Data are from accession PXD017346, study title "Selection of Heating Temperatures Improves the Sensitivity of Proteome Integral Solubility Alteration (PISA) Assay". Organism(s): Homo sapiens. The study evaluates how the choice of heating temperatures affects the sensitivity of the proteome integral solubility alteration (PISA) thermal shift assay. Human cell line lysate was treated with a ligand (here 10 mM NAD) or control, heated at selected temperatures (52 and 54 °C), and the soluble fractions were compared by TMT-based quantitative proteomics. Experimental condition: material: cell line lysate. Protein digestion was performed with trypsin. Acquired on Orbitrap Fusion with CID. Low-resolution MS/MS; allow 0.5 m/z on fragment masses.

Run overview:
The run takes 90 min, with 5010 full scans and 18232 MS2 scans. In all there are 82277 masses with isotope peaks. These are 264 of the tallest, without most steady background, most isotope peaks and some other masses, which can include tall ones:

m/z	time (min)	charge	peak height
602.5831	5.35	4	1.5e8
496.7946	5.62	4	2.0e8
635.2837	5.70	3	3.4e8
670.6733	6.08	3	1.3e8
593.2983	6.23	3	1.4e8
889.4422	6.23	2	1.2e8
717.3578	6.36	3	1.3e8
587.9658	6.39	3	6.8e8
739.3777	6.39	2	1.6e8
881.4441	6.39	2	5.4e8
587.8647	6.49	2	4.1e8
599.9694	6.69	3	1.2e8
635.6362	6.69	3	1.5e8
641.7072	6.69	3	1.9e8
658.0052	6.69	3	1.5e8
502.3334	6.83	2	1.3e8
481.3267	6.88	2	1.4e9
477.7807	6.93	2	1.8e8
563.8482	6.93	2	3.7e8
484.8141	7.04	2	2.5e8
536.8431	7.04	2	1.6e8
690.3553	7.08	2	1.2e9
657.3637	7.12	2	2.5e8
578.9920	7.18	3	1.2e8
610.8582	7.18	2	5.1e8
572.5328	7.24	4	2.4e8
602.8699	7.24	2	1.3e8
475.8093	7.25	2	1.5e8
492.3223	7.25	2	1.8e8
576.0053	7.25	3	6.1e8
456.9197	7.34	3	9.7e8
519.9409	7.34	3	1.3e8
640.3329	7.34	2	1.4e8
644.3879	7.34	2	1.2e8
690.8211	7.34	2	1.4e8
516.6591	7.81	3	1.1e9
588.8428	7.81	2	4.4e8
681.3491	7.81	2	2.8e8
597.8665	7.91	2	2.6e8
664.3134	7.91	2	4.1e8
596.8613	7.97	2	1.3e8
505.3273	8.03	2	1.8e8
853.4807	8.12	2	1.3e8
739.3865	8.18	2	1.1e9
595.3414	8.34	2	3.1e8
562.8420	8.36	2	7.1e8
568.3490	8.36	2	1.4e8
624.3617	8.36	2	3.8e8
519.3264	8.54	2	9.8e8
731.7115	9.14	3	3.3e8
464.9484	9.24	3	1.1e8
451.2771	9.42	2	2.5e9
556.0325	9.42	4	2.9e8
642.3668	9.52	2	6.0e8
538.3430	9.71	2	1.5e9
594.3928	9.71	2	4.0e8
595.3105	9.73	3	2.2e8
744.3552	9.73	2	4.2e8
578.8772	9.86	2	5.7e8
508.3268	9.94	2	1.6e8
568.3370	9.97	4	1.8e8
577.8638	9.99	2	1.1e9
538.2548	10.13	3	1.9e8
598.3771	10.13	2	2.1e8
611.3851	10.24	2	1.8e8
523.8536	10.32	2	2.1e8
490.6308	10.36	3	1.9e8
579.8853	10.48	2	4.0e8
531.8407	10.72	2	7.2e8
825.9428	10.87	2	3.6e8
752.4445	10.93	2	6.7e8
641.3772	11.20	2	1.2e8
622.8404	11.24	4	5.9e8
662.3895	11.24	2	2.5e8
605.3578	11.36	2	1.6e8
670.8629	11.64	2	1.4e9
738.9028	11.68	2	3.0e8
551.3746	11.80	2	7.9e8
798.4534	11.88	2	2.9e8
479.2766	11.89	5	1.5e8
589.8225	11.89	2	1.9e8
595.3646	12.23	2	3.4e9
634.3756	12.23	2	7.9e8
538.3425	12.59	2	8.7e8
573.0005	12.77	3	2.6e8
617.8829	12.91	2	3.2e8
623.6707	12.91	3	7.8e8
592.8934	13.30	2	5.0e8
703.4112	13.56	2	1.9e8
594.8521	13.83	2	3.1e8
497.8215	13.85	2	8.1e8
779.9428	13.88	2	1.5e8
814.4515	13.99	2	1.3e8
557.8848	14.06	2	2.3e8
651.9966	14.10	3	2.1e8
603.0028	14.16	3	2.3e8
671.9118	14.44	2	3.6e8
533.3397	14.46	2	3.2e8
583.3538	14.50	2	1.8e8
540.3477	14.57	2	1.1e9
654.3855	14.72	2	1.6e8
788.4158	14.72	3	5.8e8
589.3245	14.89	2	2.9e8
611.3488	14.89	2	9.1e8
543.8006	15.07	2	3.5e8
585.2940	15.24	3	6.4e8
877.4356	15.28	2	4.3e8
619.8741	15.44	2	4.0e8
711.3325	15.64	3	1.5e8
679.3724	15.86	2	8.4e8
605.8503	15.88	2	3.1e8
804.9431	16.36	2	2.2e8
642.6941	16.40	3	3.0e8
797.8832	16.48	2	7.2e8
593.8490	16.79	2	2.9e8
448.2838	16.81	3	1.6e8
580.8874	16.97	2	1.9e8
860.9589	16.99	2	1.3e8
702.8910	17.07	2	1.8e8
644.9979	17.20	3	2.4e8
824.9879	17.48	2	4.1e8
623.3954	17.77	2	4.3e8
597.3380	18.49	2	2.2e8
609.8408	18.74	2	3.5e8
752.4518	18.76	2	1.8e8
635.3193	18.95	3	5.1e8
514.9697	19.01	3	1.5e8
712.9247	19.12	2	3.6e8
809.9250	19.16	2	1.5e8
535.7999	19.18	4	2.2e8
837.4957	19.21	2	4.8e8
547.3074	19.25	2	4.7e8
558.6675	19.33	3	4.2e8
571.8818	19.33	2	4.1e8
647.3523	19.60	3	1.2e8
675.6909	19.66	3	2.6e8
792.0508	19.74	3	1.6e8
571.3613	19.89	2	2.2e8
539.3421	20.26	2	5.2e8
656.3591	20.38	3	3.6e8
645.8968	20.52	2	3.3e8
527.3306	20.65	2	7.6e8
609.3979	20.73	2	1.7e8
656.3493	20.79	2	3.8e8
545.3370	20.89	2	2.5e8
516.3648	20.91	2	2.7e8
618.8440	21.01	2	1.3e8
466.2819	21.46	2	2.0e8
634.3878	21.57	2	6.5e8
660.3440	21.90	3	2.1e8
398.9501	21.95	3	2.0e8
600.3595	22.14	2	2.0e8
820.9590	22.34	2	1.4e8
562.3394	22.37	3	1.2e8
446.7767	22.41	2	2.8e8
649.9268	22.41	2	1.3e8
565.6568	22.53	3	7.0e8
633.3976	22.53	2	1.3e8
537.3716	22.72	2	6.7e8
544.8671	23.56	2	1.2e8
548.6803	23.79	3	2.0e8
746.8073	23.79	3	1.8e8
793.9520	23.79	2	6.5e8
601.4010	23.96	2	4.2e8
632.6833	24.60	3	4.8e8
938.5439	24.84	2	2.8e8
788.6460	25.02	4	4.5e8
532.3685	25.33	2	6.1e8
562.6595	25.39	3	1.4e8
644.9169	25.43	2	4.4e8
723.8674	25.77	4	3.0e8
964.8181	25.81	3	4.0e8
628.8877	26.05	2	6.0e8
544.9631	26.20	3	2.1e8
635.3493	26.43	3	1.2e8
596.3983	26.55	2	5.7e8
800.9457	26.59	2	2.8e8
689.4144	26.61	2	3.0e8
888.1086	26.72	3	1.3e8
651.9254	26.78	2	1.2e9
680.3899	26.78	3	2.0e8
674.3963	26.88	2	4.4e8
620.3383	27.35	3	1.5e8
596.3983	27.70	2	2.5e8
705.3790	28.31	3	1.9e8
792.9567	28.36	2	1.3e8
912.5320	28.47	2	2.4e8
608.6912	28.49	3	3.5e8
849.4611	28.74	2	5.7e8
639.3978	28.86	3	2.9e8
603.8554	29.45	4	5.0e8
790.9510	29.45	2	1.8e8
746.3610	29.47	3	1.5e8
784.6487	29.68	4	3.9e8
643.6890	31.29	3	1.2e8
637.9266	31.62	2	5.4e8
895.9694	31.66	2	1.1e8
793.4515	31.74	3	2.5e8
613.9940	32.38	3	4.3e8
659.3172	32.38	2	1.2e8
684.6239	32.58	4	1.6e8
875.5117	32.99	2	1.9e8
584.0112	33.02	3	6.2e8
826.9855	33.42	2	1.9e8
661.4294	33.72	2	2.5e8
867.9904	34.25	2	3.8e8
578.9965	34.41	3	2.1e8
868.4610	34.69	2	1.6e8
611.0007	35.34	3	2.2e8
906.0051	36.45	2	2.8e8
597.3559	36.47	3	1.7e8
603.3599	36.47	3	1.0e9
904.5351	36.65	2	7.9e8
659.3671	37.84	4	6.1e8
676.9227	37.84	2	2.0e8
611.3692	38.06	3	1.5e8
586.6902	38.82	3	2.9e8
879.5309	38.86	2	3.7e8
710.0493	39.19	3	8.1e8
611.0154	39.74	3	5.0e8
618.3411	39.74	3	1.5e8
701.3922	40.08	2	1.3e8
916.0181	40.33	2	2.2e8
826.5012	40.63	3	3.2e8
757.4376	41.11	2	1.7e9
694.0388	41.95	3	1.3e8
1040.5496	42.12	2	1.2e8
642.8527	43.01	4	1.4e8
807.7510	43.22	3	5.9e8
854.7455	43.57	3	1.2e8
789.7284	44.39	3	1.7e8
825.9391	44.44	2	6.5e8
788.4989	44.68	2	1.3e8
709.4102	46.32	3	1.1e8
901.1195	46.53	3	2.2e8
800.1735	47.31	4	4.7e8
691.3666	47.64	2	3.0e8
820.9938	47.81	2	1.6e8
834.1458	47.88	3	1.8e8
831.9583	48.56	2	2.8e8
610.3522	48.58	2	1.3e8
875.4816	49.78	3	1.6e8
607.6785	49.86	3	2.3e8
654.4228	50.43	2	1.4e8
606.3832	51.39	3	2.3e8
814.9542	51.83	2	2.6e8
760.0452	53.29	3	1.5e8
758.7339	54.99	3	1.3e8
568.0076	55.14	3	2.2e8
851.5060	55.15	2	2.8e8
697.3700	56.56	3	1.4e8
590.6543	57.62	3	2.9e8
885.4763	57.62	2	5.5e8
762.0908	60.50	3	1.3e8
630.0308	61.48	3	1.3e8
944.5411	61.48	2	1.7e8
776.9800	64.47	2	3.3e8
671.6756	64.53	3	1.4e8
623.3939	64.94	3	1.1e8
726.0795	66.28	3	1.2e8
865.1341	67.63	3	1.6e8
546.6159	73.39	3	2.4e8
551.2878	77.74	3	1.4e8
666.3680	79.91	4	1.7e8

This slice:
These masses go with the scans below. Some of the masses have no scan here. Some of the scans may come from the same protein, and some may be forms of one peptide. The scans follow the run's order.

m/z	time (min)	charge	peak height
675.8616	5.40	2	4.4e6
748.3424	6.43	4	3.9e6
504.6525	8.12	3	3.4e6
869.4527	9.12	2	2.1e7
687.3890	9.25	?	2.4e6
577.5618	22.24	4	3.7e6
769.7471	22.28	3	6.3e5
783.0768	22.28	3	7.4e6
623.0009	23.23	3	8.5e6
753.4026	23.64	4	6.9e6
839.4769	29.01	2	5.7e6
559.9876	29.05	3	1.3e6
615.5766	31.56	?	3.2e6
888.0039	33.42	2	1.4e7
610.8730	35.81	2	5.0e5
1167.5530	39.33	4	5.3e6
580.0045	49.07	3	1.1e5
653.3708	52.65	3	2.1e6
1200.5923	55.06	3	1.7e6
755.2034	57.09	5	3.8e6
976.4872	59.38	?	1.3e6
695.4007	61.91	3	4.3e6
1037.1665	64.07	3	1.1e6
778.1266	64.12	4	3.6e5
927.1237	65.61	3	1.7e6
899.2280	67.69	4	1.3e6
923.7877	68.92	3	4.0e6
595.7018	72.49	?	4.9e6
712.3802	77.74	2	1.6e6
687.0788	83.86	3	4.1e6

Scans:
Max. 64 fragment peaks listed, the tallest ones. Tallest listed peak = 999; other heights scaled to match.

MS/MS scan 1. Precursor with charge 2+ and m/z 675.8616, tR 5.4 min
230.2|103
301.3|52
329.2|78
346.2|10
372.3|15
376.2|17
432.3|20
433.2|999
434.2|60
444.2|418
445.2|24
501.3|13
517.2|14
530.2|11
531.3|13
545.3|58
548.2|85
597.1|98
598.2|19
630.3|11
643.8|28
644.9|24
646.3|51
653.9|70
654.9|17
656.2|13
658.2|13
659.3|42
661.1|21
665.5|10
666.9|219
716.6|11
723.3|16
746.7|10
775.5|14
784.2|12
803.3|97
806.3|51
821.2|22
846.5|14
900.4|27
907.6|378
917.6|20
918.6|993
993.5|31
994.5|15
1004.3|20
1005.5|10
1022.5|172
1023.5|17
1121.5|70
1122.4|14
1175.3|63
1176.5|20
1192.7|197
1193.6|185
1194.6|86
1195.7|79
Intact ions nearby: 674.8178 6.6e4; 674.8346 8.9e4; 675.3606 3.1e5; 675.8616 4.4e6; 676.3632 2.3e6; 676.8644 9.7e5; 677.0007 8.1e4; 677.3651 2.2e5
Candidate sequences:
- (+229.16)-VDTEEDGK(+229.16), probability 99%
Protein: A-kinase anchor protein 12 (AKAP12, Q02952)
Assigned peaks: 433.2 = y2, 548.2 = y3, 806.3 = y5, 907.6 = y6, 1022.5 = y7, 329.2 = b1, 444.2 = b2, 545.3 = b3, 803.3 = b5, 918.6 = b6, 659.3 = y4-H2O, 900.4 = b6-H2O, 301.3 = a1, 646.3 = a4, 666.9 = precursor-H2O++, 434.2 = y2 iso1, 445.2 = b2 iso1, 1023.5 = y7 iso1

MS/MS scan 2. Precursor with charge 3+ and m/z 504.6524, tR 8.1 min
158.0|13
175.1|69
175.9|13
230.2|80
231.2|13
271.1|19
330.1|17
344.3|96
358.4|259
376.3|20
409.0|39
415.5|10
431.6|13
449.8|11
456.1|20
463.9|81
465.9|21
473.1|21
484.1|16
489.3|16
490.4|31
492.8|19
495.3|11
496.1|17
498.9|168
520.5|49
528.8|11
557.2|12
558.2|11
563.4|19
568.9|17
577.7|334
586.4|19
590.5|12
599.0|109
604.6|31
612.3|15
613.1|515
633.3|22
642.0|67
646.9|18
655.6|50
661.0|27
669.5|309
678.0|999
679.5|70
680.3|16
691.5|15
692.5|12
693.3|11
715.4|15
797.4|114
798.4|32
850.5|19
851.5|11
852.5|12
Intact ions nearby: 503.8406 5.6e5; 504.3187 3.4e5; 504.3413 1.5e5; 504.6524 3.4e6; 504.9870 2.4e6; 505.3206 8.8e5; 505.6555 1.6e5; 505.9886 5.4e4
Candidate sequences:
- (+229.16)-QK(+229.16)PNLNAIR, probability 99%
Protein: Histone deacetylase 7 (HDAC7, Q8WUI4)
Assigned peaks: 175.1 = y1, 473.1 = y4, 797.4 = y7, 463.9 = b4++, 520.5 = b5++, 613.1 = b7++, 669.5 = b8++, 358.4 = b2++ or b1, 577.7 = y8++ or b6++, 498.9 = precursor-H2O+++, 798.4 = y7 iso1

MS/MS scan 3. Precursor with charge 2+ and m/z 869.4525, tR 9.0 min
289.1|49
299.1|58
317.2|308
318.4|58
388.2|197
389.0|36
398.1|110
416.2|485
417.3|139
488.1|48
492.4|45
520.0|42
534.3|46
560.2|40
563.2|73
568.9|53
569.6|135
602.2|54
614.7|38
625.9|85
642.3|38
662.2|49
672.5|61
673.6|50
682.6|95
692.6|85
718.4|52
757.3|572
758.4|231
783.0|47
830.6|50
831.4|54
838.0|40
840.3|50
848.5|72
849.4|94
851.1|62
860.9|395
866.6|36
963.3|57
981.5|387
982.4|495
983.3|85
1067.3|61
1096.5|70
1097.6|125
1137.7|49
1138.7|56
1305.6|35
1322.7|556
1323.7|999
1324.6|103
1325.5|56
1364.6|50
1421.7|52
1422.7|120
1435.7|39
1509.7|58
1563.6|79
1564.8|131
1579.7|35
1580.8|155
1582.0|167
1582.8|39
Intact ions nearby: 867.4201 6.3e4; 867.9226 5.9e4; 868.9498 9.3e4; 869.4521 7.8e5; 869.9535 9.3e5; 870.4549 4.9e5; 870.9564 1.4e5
Candidate sequences:
- (+229.16)-SVPEDDGHALLAER, probability 99%
Protein: A-kinase anchor protein 12 (AKAP12, Q02952)
Assigned peaks: 488.1 = y4, 672.5 = y6, 866.6 = y8, 981.5 = y9, 1096.5 = y10, 1322.7 = y12, 1421.7 = y13, 317.2 = b1, 416.2 = b2, 642.3 = b4, 757.3 = b5, 569.6 = b9++, 625.9 = b10++, 682.6 = b11++, 848.5 = y8-H2O, 849.4 = y8-NH3, 1305.6 = y12-NH3, 398.1 = b2-H2O, 289.1 = a1, 388.2 = a2, 860.9 = precursor-H2O++, 417.3 = b2 iso1, 758.4 = b5 iso1

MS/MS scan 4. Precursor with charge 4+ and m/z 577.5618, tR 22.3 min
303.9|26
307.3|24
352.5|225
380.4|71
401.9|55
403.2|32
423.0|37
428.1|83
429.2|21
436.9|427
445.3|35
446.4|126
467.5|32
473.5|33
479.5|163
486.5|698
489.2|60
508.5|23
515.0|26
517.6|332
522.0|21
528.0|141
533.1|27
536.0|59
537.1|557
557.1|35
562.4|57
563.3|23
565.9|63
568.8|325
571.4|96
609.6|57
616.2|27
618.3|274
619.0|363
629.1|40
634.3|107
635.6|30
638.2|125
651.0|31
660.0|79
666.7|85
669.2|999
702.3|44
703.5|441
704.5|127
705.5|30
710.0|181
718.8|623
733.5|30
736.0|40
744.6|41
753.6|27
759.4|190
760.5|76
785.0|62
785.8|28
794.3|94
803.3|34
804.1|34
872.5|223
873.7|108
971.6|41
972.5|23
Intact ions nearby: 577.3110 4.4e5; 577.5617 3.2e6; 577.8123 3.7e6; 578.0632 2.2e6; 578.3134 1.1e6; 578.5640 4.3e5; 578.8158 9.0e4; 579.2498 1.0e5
Candidate sequences:
- (+229.16)-GQESAGIVTSDGSSVPT(-18.01)FK(+229.16), probability 85%
Protein: Amidophosphoribosyltransferase (PPAT, Q06203)
Assigned peaks: 703.5 = y4, 352.5 = y4++, 517.6 = y8++, 618.3 = y10++, 669.2 = y11++, 718.8 = y12++, 702.3 = b5, 759.4 = b6, 872.5 = b7, 436.9 = b7++, 971.6 = b8, 486.5 = b8++, 537.1 = b9++, 638.2 = b11++, 666.7 = b12++, 528.0 = b9-H2O++, 571.4 = b10-H2O++, 704.5 = y4 iso1, 760.5 = b6 iso1, 873.7 = b7 iso1, 972.5 = b8 iso1

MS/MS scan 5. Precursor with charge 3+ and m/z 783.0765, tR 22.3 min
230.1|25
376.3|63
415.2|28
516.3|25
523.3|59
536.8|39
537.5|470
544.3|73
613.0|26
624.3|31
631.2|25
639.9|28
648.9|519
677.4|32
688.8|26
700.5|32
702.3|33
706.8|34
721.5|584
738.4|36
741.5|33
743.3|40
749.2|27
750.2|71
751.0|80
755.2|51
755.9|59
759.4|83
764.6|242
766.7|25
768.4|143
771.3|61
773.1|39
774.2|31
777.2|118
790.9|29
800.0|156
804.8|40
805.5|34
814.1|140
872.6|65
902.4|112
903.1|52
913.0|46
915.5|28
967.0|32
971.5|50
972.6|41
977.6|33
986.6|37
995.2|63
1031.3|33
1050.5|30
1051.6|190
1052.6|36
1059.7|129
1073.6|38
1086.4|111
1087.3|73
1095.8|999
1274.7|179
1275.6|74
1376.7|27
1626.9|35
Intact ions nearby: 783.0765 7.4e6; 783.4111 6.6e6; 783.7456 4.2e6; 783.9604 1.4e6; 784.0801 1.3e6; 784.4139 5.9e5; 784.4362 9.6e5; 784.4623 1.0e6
Candidate sequences: no reliable match

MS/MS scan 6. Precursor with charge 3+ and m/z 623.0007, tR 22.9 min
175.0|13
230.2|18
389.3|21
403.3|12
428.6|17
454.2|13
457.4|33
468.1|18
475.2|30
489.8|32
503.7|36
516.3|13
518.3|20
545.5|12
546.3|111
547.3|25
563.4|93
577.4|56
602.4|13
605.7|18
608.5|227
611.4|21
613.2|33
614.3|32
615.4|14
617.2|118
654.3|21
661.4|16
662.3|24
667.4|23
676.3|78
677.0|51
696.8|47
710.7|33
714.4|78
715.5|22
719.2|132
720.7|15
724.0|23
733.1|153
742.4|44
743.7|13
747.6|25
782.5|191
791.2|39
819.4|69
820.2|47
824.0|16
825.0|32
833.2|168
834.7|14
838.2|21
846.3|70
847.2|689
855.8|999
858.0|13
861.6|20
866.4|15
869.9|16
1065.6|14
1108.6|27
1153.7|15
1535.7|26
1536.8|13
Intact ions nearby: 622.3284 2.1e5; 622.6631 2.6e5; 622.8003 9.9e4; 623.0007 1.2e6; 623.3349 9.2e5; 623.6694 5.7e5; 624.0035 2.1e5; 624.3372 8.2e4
Candidate sequences: unassigned

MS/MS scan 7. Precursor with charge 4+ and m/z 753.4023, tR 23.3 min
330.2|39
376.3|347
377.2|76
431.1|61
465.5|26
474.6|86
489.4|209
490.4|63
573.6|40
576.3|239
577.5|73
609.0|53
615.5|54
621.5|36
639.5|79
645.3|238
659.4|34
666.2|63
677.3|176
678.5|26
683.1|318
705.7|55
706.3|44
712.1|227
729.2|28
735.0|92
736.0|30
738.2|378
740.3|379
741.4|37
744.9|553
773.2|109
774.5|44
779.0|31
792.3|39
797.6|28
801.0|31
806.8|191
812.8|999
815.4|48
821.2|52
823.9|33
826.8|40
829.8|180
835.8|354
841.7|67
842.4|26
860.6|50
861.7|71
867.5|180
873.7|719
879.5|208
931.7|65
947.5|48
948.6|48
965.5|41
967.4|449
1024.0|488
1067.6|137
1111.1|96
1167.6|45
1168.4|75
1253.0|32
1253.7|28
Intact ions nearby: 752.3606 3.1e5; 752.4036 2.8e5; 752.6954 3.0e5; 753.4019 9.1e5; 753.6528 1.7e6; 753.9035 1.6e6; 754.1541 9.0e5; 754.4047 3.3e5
Candidate sequences:
- (+229.16)-VLFRPSDTANSSNQDALSSNTSLK(+229.16), probability 99%
Protein: ER membrane protein complex subunit 5 (MMGT1, Q8N4V1)
Assigned peaks: 376.3 = y1, 489.4 = y2, 576.3 = y3, 677.3 = y4, 965.5 = y7, 797.6 = y13++, 873.7 = b14++, 931.7 = b15++, 967.4 = b16++, 1024.0 = b17++, 1167.6 = b20++, 659.4 = y4-H2O, 774.5 = y5-NH3, 860.6 = y6-H2O, 947.5 = y7-H2O, 377.2 = y1 iso1, 490.4 = y2 iso1, 577.5 = y3 iso1, 678.5 = y4 iso1

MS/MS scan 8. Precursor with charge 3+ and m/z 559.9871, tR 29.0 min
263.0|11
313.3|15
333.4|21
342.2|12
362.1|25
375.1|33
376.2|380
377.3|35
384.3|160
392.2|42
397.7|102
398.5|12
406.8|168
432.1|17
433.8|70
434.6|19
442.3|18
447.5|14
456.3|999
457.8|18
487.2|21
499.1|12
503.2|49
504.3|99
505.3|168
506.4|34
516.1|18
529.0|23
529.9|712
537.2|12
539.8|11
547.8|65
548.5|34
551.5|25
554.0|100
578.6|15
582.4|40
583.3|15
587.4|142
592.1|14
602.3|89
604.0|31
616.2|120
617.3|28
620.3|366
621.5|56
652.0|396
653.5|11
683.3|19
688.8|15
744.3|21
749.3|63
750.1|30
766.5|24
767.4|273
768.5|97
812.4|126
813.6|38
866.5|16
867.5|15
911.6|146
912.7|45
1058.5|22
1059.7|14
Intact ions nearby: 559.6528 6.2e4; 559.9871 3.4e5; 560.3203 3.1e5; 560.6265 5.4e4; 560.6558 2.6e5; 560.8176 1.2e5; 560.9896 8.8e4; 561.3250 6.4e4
Candidate sequences:
- (+229.16)-APLATEVFDEK(+229.16), probability 99%
Protein: A-kinase anchor protein 12 (AKAP12, Q02952)
Assigned peaks: 376.2 = y1, 505.3 = y2, 620.3 = y3, 767.4 = y4, 384.3 = y4++, 866.5 = y5, 433.8 = y5++, 582.4 = b4, 812.4 = b6, 406.8 = b6++, 911.6 = b7, 456.3 = b7++, 1058.5 = b8, 529.9 = b8++, 587.4 = b9++, 652.0 = b10++, 602.3 = y3-H2O, 749.3 = y4-H2O, 333.4 = b5-H2O++, 397.7 = b6-H2O++, 554.0 = precursor-H2O+++, 377.3 = y1 iso1, 506.4 = y2 iso1, 583.3 = b4 iso1, 621.5 = y3 iso1, 768.5 = y4 iso1, 813.6 = b6 iso1, 912.7 = b7 iso1, 1059.7 = b8 iso1

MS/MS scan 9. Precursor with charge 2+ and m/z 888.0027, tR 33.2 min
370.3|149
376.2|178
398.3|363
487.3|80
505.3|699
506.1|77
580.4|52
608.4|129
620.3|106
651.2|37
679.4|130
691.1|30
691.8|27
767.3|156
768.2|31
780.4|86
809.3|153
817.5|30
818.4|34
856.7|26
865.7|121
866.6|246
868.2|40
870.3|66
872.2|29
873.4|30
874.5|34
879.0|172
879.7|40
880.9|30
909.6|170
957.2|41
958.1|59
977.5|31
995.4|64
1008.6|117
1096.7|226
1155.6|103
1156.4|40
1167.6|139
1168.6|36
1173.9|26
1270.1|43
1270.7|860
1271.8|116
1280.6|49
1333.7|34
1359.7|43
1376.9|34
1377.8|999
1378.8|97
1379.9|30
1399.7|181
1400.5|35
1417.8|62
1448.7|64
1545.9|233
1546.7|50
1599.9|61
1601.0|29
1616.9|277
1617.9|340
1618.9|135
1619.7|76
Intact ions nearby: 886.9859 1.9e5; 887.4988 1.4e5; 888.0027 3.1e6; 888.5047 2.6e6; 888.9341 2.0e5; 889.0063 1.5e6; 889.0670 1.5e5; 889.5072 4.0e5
Against scan 8, the neutral mass is about 97.05 Da heavier. Recurring here: that scan's y1, y2, y3, y4 and y5. Moved by the same mass: that scan's b4 to 679.4 (b5 here), b6 to 909.6 (b7 here), b7 to 1008.6 (b8 here), b8 to 1155.6 (b9 here).
Candidate sequences:
- (+229.16)-PAPLATEVFDEK(+229.16), probability 99%
Protein: A-kinase anchor protein 12 (AKAP12, Q02952)
Assigned peaks: 376.2 = y1, 505.3 = y2, 620.3 = y3, 767.3 = y4, 866.6 = y5, 995.4 = y6, 1096.7 = y7, 1167.6 = y8, 1280.6 = y9, 1377.8 = y10, 1448.7 = y11, 398.3 = b2, 608.4 = b4, 679.4 = b5, 780.4 = b6, 909.6 = b7, 1008.6 = b8, 1155.6 = b9, 1270.7 = b10, 1399.7 = b11, 487.3 = y2-H2O, 977.5 = y6-H2O, 1359.7 = y10-H2O, 370.3 = a2, 580.4 = a4, 879.0 = precursor-H2O++, 506.1 = y2 iso1, 768.2 = y4 iso1, 1168.6 = y8 iso1, 1271.8 = b10 iso1, 1378.8 = y10 iso1, 1400.5 = b11 iso1

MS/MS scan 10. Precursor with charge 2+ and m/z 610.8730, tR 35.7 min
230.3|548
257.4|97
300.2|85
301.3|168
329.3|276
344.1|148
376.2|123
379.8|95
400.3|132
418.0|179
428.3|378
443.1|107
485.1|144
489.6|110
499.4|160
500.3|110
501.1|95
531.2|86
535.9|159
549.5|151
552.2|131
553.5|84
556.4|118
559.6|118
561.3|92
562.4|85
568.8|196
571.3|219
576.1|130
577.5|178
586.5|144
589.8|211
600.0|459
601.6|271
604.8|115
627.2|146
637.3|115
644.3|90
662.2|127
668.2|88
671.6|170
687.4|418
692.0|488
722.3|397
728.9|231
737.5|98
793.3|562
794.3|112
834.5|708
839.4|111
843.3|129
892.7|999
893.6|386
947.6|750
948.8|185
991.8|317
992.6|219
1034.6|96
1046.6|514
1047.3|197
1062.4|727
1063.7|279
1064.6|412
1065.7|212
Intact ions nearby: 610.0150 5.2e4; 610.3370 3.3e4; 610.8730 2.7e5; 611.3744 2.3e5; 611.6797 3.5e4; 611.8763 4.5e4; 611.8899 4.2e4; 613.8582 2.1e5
Candidate sequences:
- (+229.16)-VVAGMFLVR, probability 99%
Protein: Ras and Rab interactor 3 (RIN3, Q8TB24)
Assigned peaks: 722.3 = y6, 793.3 = y7, 892.7 = y8, 329.3 = b1, 428.3 = b2, 499.4 = b3, 556.4 = b4, 687.4 = b5, 834.5 = b6, 947.6 = b7, 1046.6 = b8, 301.3 = a1, 400.3 = a2, 794.3 = y7 iso1, 893.6 = y8 iso1, 948.8 = b7 iso1

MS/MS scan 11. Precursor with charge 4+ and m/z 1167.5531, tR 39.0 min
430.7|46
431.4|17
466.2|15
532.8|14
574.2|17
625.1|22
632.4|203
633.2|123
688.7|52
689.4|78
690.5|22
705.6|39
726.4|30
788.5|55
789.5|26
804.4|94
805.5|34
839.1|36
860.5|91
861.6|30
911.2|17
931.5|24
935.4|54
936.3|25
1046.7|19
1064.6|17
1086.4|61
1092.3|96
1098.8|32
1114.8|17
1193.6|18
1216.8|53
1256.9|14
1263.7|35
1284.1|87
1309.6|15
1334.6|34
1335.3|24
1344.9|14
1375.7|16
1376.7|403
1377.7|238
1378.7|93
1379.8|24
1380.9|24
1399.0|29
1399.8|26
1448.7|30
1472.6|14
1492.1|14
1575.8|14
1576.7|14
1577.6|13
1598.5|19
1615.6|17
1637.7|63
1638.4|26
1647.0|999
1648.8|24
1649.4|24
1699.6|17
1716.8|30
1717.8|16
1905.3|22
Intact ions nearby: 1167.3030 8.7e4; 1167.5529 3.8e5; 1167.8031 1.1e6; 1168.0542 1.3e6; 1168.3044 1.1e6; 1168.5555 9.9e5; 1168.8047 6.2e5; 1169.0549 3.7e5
Candidate sequences:
- (+229.16)-SQEMVMEQAIPPDSVETPTDSETDGSTPVADFDAPGTTQK(+229.16), probability 90%
Protein: A-kinase anchor protein 12 (AKAP12, Q02952)
Assigned peaks: 860.5 = y6, 931.5 = y7, 788.5 = y13++, 839.1 = y14++, 1284.1 = y23++, 1334.6 = y24++, 1399.0 = y25++, 705.6 = b4, 804.4 = b5, 935.4 = b6, 1064.6 = b7, 1263.7 = b9, 632.4 = b9++, 1376.7 = b10, 689.4 = y4-NH3, 805.5 = b5 iso1, 861.6 = y6 iso1, 936.3 = b6 iso1, 1377.7 = b10 iso1

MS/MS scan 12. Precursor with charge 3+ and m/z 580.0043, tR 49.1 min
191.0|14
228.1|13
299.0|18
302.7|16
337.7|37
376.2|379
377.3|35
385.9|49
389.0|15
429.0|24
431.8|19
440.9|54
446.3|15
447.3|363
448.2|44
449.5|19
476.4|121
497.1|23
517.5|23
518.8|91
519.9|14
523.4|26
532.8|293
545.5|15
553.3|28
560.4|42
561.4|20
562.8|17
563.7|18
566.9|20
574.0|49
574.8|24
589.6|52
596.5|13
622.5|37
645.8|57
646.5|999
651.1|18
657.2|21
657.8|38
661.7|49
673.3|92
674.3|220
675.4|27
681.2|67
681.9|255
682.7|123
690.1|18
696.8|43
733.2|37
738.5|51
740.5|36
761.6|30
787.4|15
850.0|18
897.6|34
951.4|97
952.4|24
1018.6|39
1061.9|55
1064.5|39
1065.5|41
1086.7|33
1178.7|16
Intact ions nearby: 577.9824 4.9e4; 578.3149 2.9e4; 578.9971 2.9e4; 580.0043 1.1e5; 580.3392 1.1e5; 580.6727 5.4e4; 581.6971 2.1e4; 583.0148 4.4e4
Candidate sequences:
- (+229.16)-NLFEM(+15.99)AINLAK(+229.16), probability 99%
Protein: Vacuolar protein sorting-associated protein 11 homolog (VPS11, Q9H270)
Assigned peaks: 376.2 = y1, 447.3 = y2, 560.4 = y3, 674.3 = y4, 337.7 = y4++, 733.2 = b4, 440.9 = b5++, 951.4 = b6, 476.4 = b6++, 1064.5 = b7, 532.8 = b7++, 646.5 = b9++, 681.9 = b10++, 673.3 = b10-H2O++ or b10-NH3++, 377.3 = y1 iso1, 448.2 = y2 iso1, 561.4 = y3 iso1, 675.4 = y4 iso1, 952.4 = b6 iso1

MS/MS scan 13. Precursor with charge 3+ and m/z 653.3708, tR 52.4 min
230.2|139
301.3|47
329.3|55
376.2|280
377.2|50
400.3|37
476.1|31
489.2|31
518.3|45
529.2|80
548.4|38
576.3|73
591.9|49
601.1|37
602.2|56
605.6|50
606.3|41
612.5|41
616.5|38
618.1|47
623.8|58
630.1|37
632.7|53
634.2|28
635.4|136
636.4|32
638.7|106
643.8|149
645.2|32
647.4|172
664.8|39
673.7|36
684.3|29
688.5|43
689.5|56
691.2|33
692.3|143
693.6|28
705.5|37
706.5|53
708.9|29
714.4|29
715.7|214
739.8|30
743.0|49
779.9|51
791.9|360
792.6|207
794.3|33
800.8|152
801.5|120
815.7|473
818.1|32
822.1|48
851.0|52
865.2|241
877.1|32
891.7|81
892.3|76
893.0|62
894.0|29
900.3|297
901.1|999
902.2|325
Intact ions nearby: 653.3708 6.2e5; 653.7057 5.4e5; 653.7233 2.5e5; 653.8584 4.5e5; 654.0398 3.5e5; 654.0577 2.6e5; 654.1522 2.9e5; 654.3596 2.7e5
Candidate sequences: no confident match

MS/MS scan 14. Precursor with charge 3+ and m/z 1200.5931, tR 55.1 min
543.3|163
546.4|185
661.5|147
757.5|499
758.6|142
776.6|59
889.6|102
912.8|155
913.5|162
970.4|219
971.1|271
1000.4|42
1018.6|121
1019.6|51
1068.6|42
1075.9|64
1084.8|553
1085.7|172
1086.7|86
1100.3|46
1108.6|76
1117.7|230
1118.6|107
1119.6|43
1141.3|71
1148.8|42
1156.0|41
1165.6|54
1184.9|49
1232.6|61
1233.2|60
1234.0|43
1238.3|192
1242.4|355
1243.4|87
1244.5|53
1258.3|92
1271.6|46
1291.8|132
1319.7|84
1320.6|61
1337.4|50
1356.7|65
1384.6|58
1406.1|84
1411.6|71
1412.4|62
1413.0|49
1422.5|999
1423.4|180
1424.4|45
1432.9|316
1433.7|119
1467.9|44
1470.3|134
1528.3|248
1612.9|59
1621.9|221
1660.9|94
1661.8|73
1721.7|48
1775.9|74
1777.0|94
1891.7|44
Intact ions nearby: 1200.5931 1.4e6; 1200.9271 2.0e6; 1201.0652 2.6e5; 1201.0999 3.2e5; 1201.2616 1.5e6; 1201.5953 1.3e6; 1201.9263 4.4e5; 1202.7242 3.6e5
Candidate sequences:
- (+229.16)-EPWDGRDGELPVEDDIDLSDVELDDLGK(+229.16), probability 99%
Protein: Protein disulfide-isomerase A6 (PDIA6, Q15084)
Assigned peaks: 546.4 = y3, 661.5 = y4, 776.6 = y5, 889.6 = y6, 1018.6 = y7, 1117.7 = y8, 1232.6 = y9, 1319.7 = y10, 1432.9 = y11, 1660.9 = y13, 1775.9 = y14, 1108.6 = y18++, 1258.3 = y21++, 1422.5 = y24++, 757.5 = b4, 543.3 = b7++, 1271.6 = b9, 912.8 = b14++, 1084.8 = b17++, 1141.3 = b18++, 1184.9 = b19++, 1242.4 = b20++, 1291.8 = b21++, 1470.3 = b24++, 1068.6 = b7-NH3, 1233.2 = b20-H2O++, 970.4 = b15++ or b6, 758.6 = b4 iso1, 1019.6 = y7 iso1, 1118.6 = y8 iso1, 1320.6 = y10 iso1, 1433.7 = y11 iso1, 1661.8 = y13 iso1, 1777.0 = y14 iso1

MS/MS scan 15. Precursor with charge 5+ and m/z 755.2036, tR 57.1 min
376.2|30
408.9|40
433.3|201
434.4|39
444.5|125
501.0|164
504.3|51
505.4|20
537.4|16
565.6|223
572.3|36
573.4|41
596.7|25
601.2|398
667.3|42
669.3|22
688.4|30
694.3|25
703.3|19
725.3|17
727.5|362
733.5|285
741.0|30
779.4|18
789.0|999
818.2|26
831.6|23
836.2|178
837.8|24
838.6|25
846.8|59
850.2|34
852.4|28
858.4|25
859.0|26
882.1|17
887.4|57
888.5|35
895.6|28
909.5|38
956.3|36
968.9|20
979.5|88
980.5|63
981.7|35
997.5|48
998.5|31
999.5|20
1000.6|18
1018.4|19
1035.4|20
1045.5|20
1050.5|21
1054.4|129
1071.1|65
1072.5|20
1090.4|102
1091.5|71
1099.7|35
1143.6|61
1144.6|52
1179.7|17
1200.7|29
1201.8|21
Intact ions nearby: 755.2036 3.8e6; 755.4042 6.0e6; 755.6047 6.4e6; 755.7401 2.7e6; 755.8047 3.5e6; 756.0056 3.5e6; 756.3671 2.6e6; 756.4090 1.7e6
Candidate sequences:
- (+229.16)-C(+57.02)GQQLAIEAPVDADLVSTVPESATPAALAYAGK(+229.16), probability 90%
Protein: Amidophosphoribosyltransferase (PPAT, Q06203)
Assigned peaks: 376.2 = y1, 433.3 = y2, 504.3 = y3, 667.3 = y4, 703.3 = b4, 887.4 = b6, 444.5 = b6++, 501.0 = b7++, 565.6 = b8++, 1200.7 = b9, 601.2 = b9++, 434.4 = y2 iso1, 505.4 = y3 iso1, 1201.8 = b9 iso1

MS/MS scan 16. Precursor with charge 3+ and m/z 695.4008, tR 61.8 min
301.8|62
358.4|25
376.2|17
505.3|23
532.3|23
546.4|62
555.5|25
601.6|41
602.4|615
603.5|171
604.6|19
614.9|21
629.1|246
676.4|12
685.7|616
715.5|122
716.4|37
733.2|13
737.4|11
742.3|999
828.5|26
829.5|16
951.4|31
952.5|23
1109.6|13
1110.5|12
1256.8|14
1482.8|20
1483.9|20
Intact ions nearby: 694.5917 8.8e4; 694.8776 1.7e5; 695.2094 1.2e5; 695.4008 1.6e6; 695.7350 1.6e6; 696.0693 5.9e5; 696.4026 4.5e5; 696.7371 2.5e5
Candidate sequences:
- (+229.16)-AYLC(+57.02)TITGFILPEK(+229.16), probability 99%
Protein: Ribonuclease P protein subunit p40 (RPP40, O75818)
Assigned peaks: 376.2 = y1, 505.3 = y2, 602.4 = y3, 301.8 = y3++, 715.5 = y4, 828.5 = y5, 737.4 = b4, 951.4 = b6, 1109.6 = b8, 555.5 = b8++, 1256.8 = b9, 629.1 = b9++, 685.7 = b10++, 1482.8 = b11, 742.3 = b11++, 614.9 = y9-H2O++, 546.4 = b8-H2O++, 603.5 = y3 iso1, 716.4 = y4 iso1, 829.5 = y5 iso1, 952.5 = b6 iso1, 1483.9 = b11 iso1

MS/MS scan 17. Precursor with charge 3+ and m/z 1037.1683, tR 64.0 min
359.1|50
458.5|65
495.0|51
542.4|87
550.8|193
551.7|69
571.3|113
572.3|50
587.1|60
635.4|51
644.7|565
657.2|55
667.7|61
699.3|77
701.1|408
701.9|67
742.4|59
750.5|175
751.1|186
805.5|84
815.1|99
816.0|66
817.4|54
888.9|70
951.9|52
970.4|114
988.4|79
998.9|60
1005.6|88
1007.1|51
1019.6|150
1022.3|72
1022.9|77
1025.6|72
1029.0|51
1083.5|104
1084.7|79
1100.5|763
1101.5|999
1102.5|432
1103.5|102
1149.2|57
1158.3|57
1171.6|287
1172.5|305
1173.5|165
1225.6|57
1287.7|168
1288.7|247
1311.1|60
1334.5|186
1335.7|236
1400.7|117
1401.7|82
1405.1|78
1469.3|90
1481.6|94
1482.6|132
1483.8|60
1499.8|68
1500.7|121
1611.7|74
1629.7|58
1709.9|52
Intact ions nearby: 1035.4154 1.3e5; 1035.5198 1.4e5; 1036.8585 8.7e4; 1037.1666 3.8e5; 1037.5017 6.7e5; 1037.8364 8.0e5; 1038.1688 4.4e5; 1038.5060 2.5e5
Candidate sequences:
- (+229.16)-EVIQSDSLWLVEFYAPWC(+57.02)GHC(+57.02)QR, probability 99%
Protein: Protein disulfide-isomerase A6 (PDIA6, Q15084)
Assigned peaks: 657.2 = y5, 817.4 = y6, 1100.5 = y8, 550.8 = y8++, 1171.6 = y9, 1334.5 = y10, 667.7 = y10++, 1481.6 = y11, 359.1 = b1, 571.3 = b3, 699.3 = b4, 988.4 = b7, 1101.5 = b8, 1287.7 = b9, 1400.7 = b10, 701.1 = b10++, 1499.8 = b11, 750.5 = b11++, 815.1 = b12++, 1005.6 = b15++, 1083.5 = y8-NH3, 970.4 = b14++ or b7-H2O, 572.3 = b3 iso1, 1102.5 = b8 iso1, 1401.7 = b10 iso1

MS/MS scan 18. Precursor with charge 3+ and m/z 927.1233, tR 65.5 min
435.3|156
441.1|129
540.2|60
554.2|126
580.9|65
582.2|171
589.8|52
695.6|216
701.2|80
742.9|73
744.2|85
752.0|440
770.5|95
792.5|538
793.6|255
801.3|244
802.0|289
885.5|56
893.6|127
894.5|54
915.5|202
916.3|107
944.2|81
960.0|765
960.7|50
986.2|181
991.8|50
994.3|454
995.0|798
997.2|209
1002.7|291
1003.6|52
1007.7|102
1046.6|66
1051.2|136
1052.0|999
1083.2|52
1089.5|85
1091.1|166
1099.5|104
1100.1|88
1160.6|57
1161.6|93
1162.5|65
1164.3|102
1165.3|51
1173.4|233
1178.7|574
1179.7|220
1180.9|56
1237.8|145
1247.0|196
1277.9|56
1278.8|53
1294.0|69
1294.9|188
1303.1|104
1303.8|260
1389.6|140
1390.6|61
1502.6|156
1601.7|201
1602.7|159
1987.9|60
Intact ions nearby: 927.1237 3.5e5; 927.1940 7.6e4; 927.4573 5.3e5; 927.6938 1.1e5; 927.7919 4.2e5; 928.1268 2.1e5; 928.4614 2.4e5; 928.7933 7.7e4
Candidate sequences:
- (+229.16)-FYTEDGNW(+31.99)DLVGNNTPIFFIR, probability 85%
Protein: Catalase (CAT, P04040)
Assigned peaks: 435.3 = y3, 582.2 = y4, 792.5 = y6, 893.6 = y7, 1007.7 = y8, 1178.7 = y10, 589.8 = y10++, 1277.9 = y11, 540.2 = b2, 770.5 = b4, 885.5 = b5, 1389.6 = b9, 1502.6 = b10, 752.0 = b10++, 1601.7 = b11, 801.3 = b11++, 944.2 = b14++, 1987.9 = b15, 994.3 = b15++, 1099.5 = b17++, 1173.4 = b18++, 1247.0 = b19++, 1303.1 = b20++, 1160.6 = y10-H2O, 580.9 = y10-H2O++, 742.9 = b10-H2O++, 1164.3 = b18-H2O++, 1237.8 = b19-H2O++, 1294.0 = b20-H2O++, 695.6 = y5 or b9++, 793.6 = y6 iso1, 894.5 = y7 iso1, 1179.7 = y10 iso1, 1278.8 = y11 iso1, 1390.6 = b9 iso1, 1602.7 = b11 iso1

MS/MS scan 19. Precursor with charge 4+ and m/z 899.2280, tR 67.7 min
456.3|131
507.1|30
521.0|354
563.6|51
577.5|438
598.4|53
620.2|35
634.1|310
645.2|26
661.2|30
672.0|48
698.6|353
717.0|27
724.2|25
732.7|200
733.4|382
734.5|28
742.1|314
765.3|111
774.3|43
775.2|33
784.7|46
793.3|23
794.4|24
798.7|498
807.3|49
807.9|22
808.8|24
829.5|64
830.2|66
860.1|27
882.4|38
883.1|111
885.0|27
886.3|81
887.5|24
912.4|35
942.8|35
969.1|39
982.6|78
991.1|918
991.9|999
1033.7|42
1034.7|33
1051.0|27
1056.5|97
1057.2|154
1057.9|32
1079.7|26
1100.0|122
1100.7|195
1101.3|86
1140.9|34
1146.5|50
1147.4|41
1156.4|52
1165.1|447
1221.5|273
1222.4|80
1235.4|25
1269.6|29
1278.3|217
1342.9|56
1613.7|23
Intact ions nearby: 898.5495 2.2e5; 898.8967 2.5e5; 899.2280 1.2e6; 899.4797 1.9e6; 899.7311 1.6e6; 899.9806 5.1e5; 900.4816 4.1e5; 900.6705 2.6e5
Candidate sequences:
- (+229.16)-ETGQEHELIESMPLLEWFANNYK(+229.16)K(+229.16), probability 99%
Protein: Eukaryotic peptide chain release factor subunit 1 (ETF1, P62495)
Assigned peaks: 733.4 = y2, 598.4 = y6++, 1342.9 = y7, 672.0 = y7++, 765.3 = y8++, 829.5 = y9++, 886.3 = y10++, 942.8 = y11++, 991.1 = y12++, 1056.5 = y13++, 1100.0 = y14++, 1165.1 = y15++, 1221.5 = y16++, 645.2 = b4, 774.3 = b5, 456.3 = b6++, 521.0 = b7++, 577.5 = b8++, 634.1 = b9++, 698.6 = b10++, 742.1 = b11++, 1613.7 = b12, 969.1 = b15++, 1033.7 = b16++, 798.7 = b12-H2O++, 734.5 = y2 iso1

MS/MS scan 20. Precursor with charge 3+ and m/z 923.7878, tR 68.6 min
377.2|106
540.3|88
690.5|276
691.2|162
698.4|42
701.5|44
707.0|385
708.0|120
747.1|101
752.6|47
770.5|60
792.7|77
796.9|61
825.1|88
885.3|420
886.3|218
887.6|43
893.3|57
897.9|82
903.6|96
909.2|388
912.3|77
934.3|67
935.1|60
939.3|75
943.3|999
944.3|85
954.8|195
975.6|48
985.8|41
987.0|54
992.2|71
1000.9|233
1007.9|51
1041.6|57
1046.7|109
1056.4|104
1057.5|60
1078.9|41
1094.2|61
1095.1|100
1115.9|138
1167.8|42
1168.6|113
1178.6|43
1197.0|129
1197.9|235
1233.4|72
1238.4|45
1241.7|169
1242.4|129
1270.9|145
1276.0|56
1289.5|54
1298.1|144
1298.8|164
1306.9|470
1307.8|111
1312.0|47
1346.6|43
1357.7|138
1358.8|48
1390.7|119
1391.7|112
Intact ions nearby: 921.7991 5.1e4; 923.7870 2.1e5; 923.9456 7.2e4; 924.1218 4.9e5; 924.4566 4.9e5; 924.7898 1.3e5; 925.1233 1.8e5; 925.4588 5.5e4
Compared with scan 18, the neutral mass is about 10.01 Da lighter. Shared peaks include that scan's b2, b4, b5, y7 and y10. Shifted by that mass, divided by the ion's charge: scan 18's b10++ to 747.1, b19++ to 1241.7, b20++ to 1298.1.
Candidate sequences:
- (+229.16)-FYTEDGNWDLVGNNTPIFFIR, carrying a sodium ion in place of a proton (+21.982 Da) at an undetermined site, probability 90%
Protein: Catalase (CAT, P04040)
Assigned peaks: 893.3 = y7, 1178.6 = y10, 1390.7 = y12, 943.3 = y16++, 1000.9 = y17++, 1115.9 = y19++, 1197.0 = y20++, 377.2 = b1, 540.3 = b2, 770.5 = b4, 885.3 = b5, 1056.4 = b7, 1242.4 = b8, 690.5 = b9++, 747.1 = b10++, 825.1 = b12++, 1241.7 = b19++, 1298.1 = b20++, 886.3 = b5 iso1, 1057.5 = b7 iso1, 1391.7 = y12 iso1

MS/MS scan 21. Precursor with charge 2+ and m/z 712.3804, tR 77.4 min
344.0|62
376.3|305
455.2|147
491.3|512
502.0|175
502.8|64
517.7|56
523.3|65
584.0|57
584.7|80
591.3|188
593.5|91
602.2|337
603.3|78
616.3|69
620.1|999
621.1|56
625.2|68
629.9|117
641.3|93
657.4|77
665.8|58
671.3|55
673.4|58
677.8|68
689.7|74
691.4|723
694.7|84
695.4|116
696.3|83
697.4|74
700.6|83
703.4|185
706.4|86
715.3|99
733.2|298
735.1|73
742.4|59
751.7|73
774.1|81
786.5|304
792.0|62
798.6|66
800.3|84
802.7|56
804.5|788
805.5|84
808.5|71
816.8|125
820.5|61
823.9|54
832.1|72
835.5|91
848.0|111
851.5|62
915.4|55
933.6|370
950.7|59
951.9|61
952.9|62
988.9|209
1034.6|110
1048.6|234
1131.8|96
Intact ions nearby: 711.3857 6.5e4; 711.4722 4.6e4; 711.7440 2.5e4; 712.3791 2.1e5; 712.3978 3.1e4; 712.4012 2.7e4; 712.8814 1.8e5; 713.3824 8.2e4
Candidate sequences:
- (+229.16)-DQM(+15.99)IAEDK(+229.16), probability 99%
Protein: Intraflagellar transport protein 74 homolog (IFT74, Q96LB3)
Assigned peaks: 376.3 = y1, 491.3 = y2, 691.4 = y4, 804.5 = y5, 733.2 = b4, 933.6 = b6, 1048.6 = b7, 673.4 = y4-H2O, 455.2 = b2-H2O, 602.2 = b3-H2O, 715.3 = b4-H2O, 915.4 = b6-H2O, 620.1 = b3 or y3, 786.5 = b5-H2O or y5-H2O, 703.4 = precursor-H2O++, 805.5 = y5 iso1

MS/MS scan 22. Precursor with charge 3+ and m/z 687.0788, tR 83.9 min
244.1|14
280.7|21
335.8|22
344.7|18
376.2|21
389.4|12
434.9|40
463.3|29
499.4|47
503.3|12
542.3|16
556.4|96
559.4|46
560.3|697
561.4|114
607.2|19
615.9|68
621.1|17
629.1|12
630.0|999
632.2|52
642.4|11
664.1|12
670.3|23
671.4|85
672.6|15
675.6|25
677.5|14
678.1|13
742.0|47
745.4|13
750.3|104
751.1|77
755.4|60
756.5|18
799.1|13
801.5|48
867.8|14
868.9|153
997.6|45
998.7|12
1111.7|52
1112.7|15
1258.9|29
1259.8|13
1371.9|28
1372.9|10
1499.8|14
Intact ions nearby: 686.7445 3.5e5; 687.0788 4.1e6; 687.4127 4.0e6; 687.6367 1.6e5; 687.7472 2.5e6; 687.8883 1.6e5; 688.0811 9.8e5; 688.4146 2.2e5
Candidate sequences:
- (+229.16)-LIDALIENFLQPSK(+229.16), probability 99%
Protein: Glucose 1,6-bisphosphate synthase (PGM2L1, Q6PCE3)
Assigned peaks: 376.2 = y1, 463.3 = y2, 560.3 = y3, 280.7 = y3++, 801.5 = y5, 755.4 = b5, 868.9 = b6, 434.9 = b6++, 997.6 = b7, 499.4 = b7++, 1111.7 = b8, 556.4 = b8++, 1258.9 = b9, 630.0 = b9++, 1371.9 = b10, 1499.8 = b11, 750.3 = b11++, 670.3 = y4-H2O, 671.4 = y4-NH3, 561.4 = y3 iso1, 756.5 = b5 iso1, 998.7 = b7 iso1, 1112.7 = b8 iso1, 1259.8 = b9 iso1, 1372.9 = b10 iso1

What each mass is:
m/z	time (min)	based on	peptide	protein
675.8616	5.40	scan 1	(+229.16)-VDTEEDGK(+229.16)	AKAP12
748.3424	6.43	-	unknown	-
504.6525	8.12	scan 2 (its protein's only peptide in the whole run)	(+229.16)-QK(+229.16)PNLNAIR	HDAC7 (rests on one peptide)
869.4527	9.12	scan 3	(+229.16)-SVPEDDGHALLAER	AKAP12
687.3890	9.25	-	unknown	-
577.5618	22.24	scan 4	(+229.16)-GQESAGIVTSDGSSVPT(-18.01)FK(+229.16)	PPAT
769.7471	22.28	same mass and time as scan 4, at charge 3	(+229.16)-GQESAGIVTSDGSSVPT(-18.01)FK(+229.16)	PPAT
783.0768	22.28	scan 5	unknown	-
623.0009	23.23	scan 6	unknown	-
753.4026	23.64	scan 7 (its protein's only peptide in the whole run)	(+229.16)-VLFRPSDTANSSNQDALSSNTSLK(+229.16)	MMGT1 (rests on one peptide)
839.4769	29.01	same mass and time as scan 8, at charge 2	(+229.16)-APLATEVFDEK(+229.16)	AKAP12
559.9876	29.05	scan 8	(+229.16)-APLATEVFDEK(+229.16)	AKAP12
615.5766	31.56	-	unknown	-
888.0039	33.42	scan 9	(+229.16)-PAPLATEVFDEK(+229.16)	AKAP12
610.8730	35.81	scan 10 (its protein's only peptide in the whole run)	(+229.16)-VVAGMFLVR	RIN3 (rests on one peptide)
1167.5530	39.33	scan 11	(+229.16)-SQEMVMEQAIPPDSVETPTDSETDGSTPVADFDAPGTTQK(+229.16)	AKAP12
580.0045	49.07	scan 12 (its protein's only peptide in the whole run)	(+229.16)-NLFEM(+15.99)AINLAK(+229.16)	VPS11 (rests on one peptide)
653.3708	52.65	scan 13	unknown	-
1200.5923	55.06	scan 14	(+229.16)-EPWDGRDGELPVEDDIDLSDVELDDLGK(+229.16)	PDIA6
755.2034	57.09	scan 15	(+229.16)-C(+57.02)GQQLAIEAPVDADLVSTVPESATPAALAYAGK(+229.16)	PPAT
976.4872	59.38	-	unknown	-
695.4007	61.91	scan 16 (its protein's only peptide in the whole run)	(+229.16)-AYLC(+57.02)TITGFILPEK(+229.16)	RPP40 (rests on one peptide)
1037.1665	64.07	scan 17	(+229.16)-EVIQSDSLWLVEFYAPWC(+57.02)GHC(+57.02)QR	PDIA6
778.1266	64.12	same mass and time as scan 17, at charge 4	(+229.16)-EVIQSDSLWLVEFYAPWC(+57.02)GHC(+57.02)QR	PDIA6
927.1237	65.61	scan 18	(+229.16)-FYTEDGNW(+31.99)DLVGNNTPIFFIR	CAT
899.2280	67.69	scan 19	(+229.16)-ETGQEHELIESMPLLEWFANNYK(+229.16)K(+229.16)	ETF1
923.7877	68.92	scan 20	(+229.16)-FYTEDGNWDLVGNNTPIFFIR + a sodium ion in place of a proton (+21.982 Da) (site open)	CAT
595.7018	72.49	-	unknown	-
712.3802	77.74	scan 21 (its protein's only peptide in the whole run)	(+229.16)-DQM(+15.99)IAEDK(+229.16)	IFT74 (rests on one peptide)
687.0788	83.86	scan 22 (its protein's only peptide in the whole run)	(+229.16)-LIDALIENFLQPSK(+229.16)	PGM2L1 (rests on one peptide)

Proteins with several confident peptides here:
- Scans 1, 3, 8, 9 and 11: 5 peptides of A-kinase anchor protein 12 (AKAP12, Q02952). These scans cover residues 335-342, 396-407, 1149-1188 and 1674-1687 of its 1782 residues.
- Scans 4 and 15: 2 peptides of Amidophosphoribosyltransferase (PPAT, Q06203). These scans cover residues 44-62 and 306-338 of its 517 residues.
- Scans 14 and 17: 2 peptides of Protein disulfide-isomerase A6 (PDIA6, Q15084). These scans cover residues 38-60 and 410-437 of its 440 residues.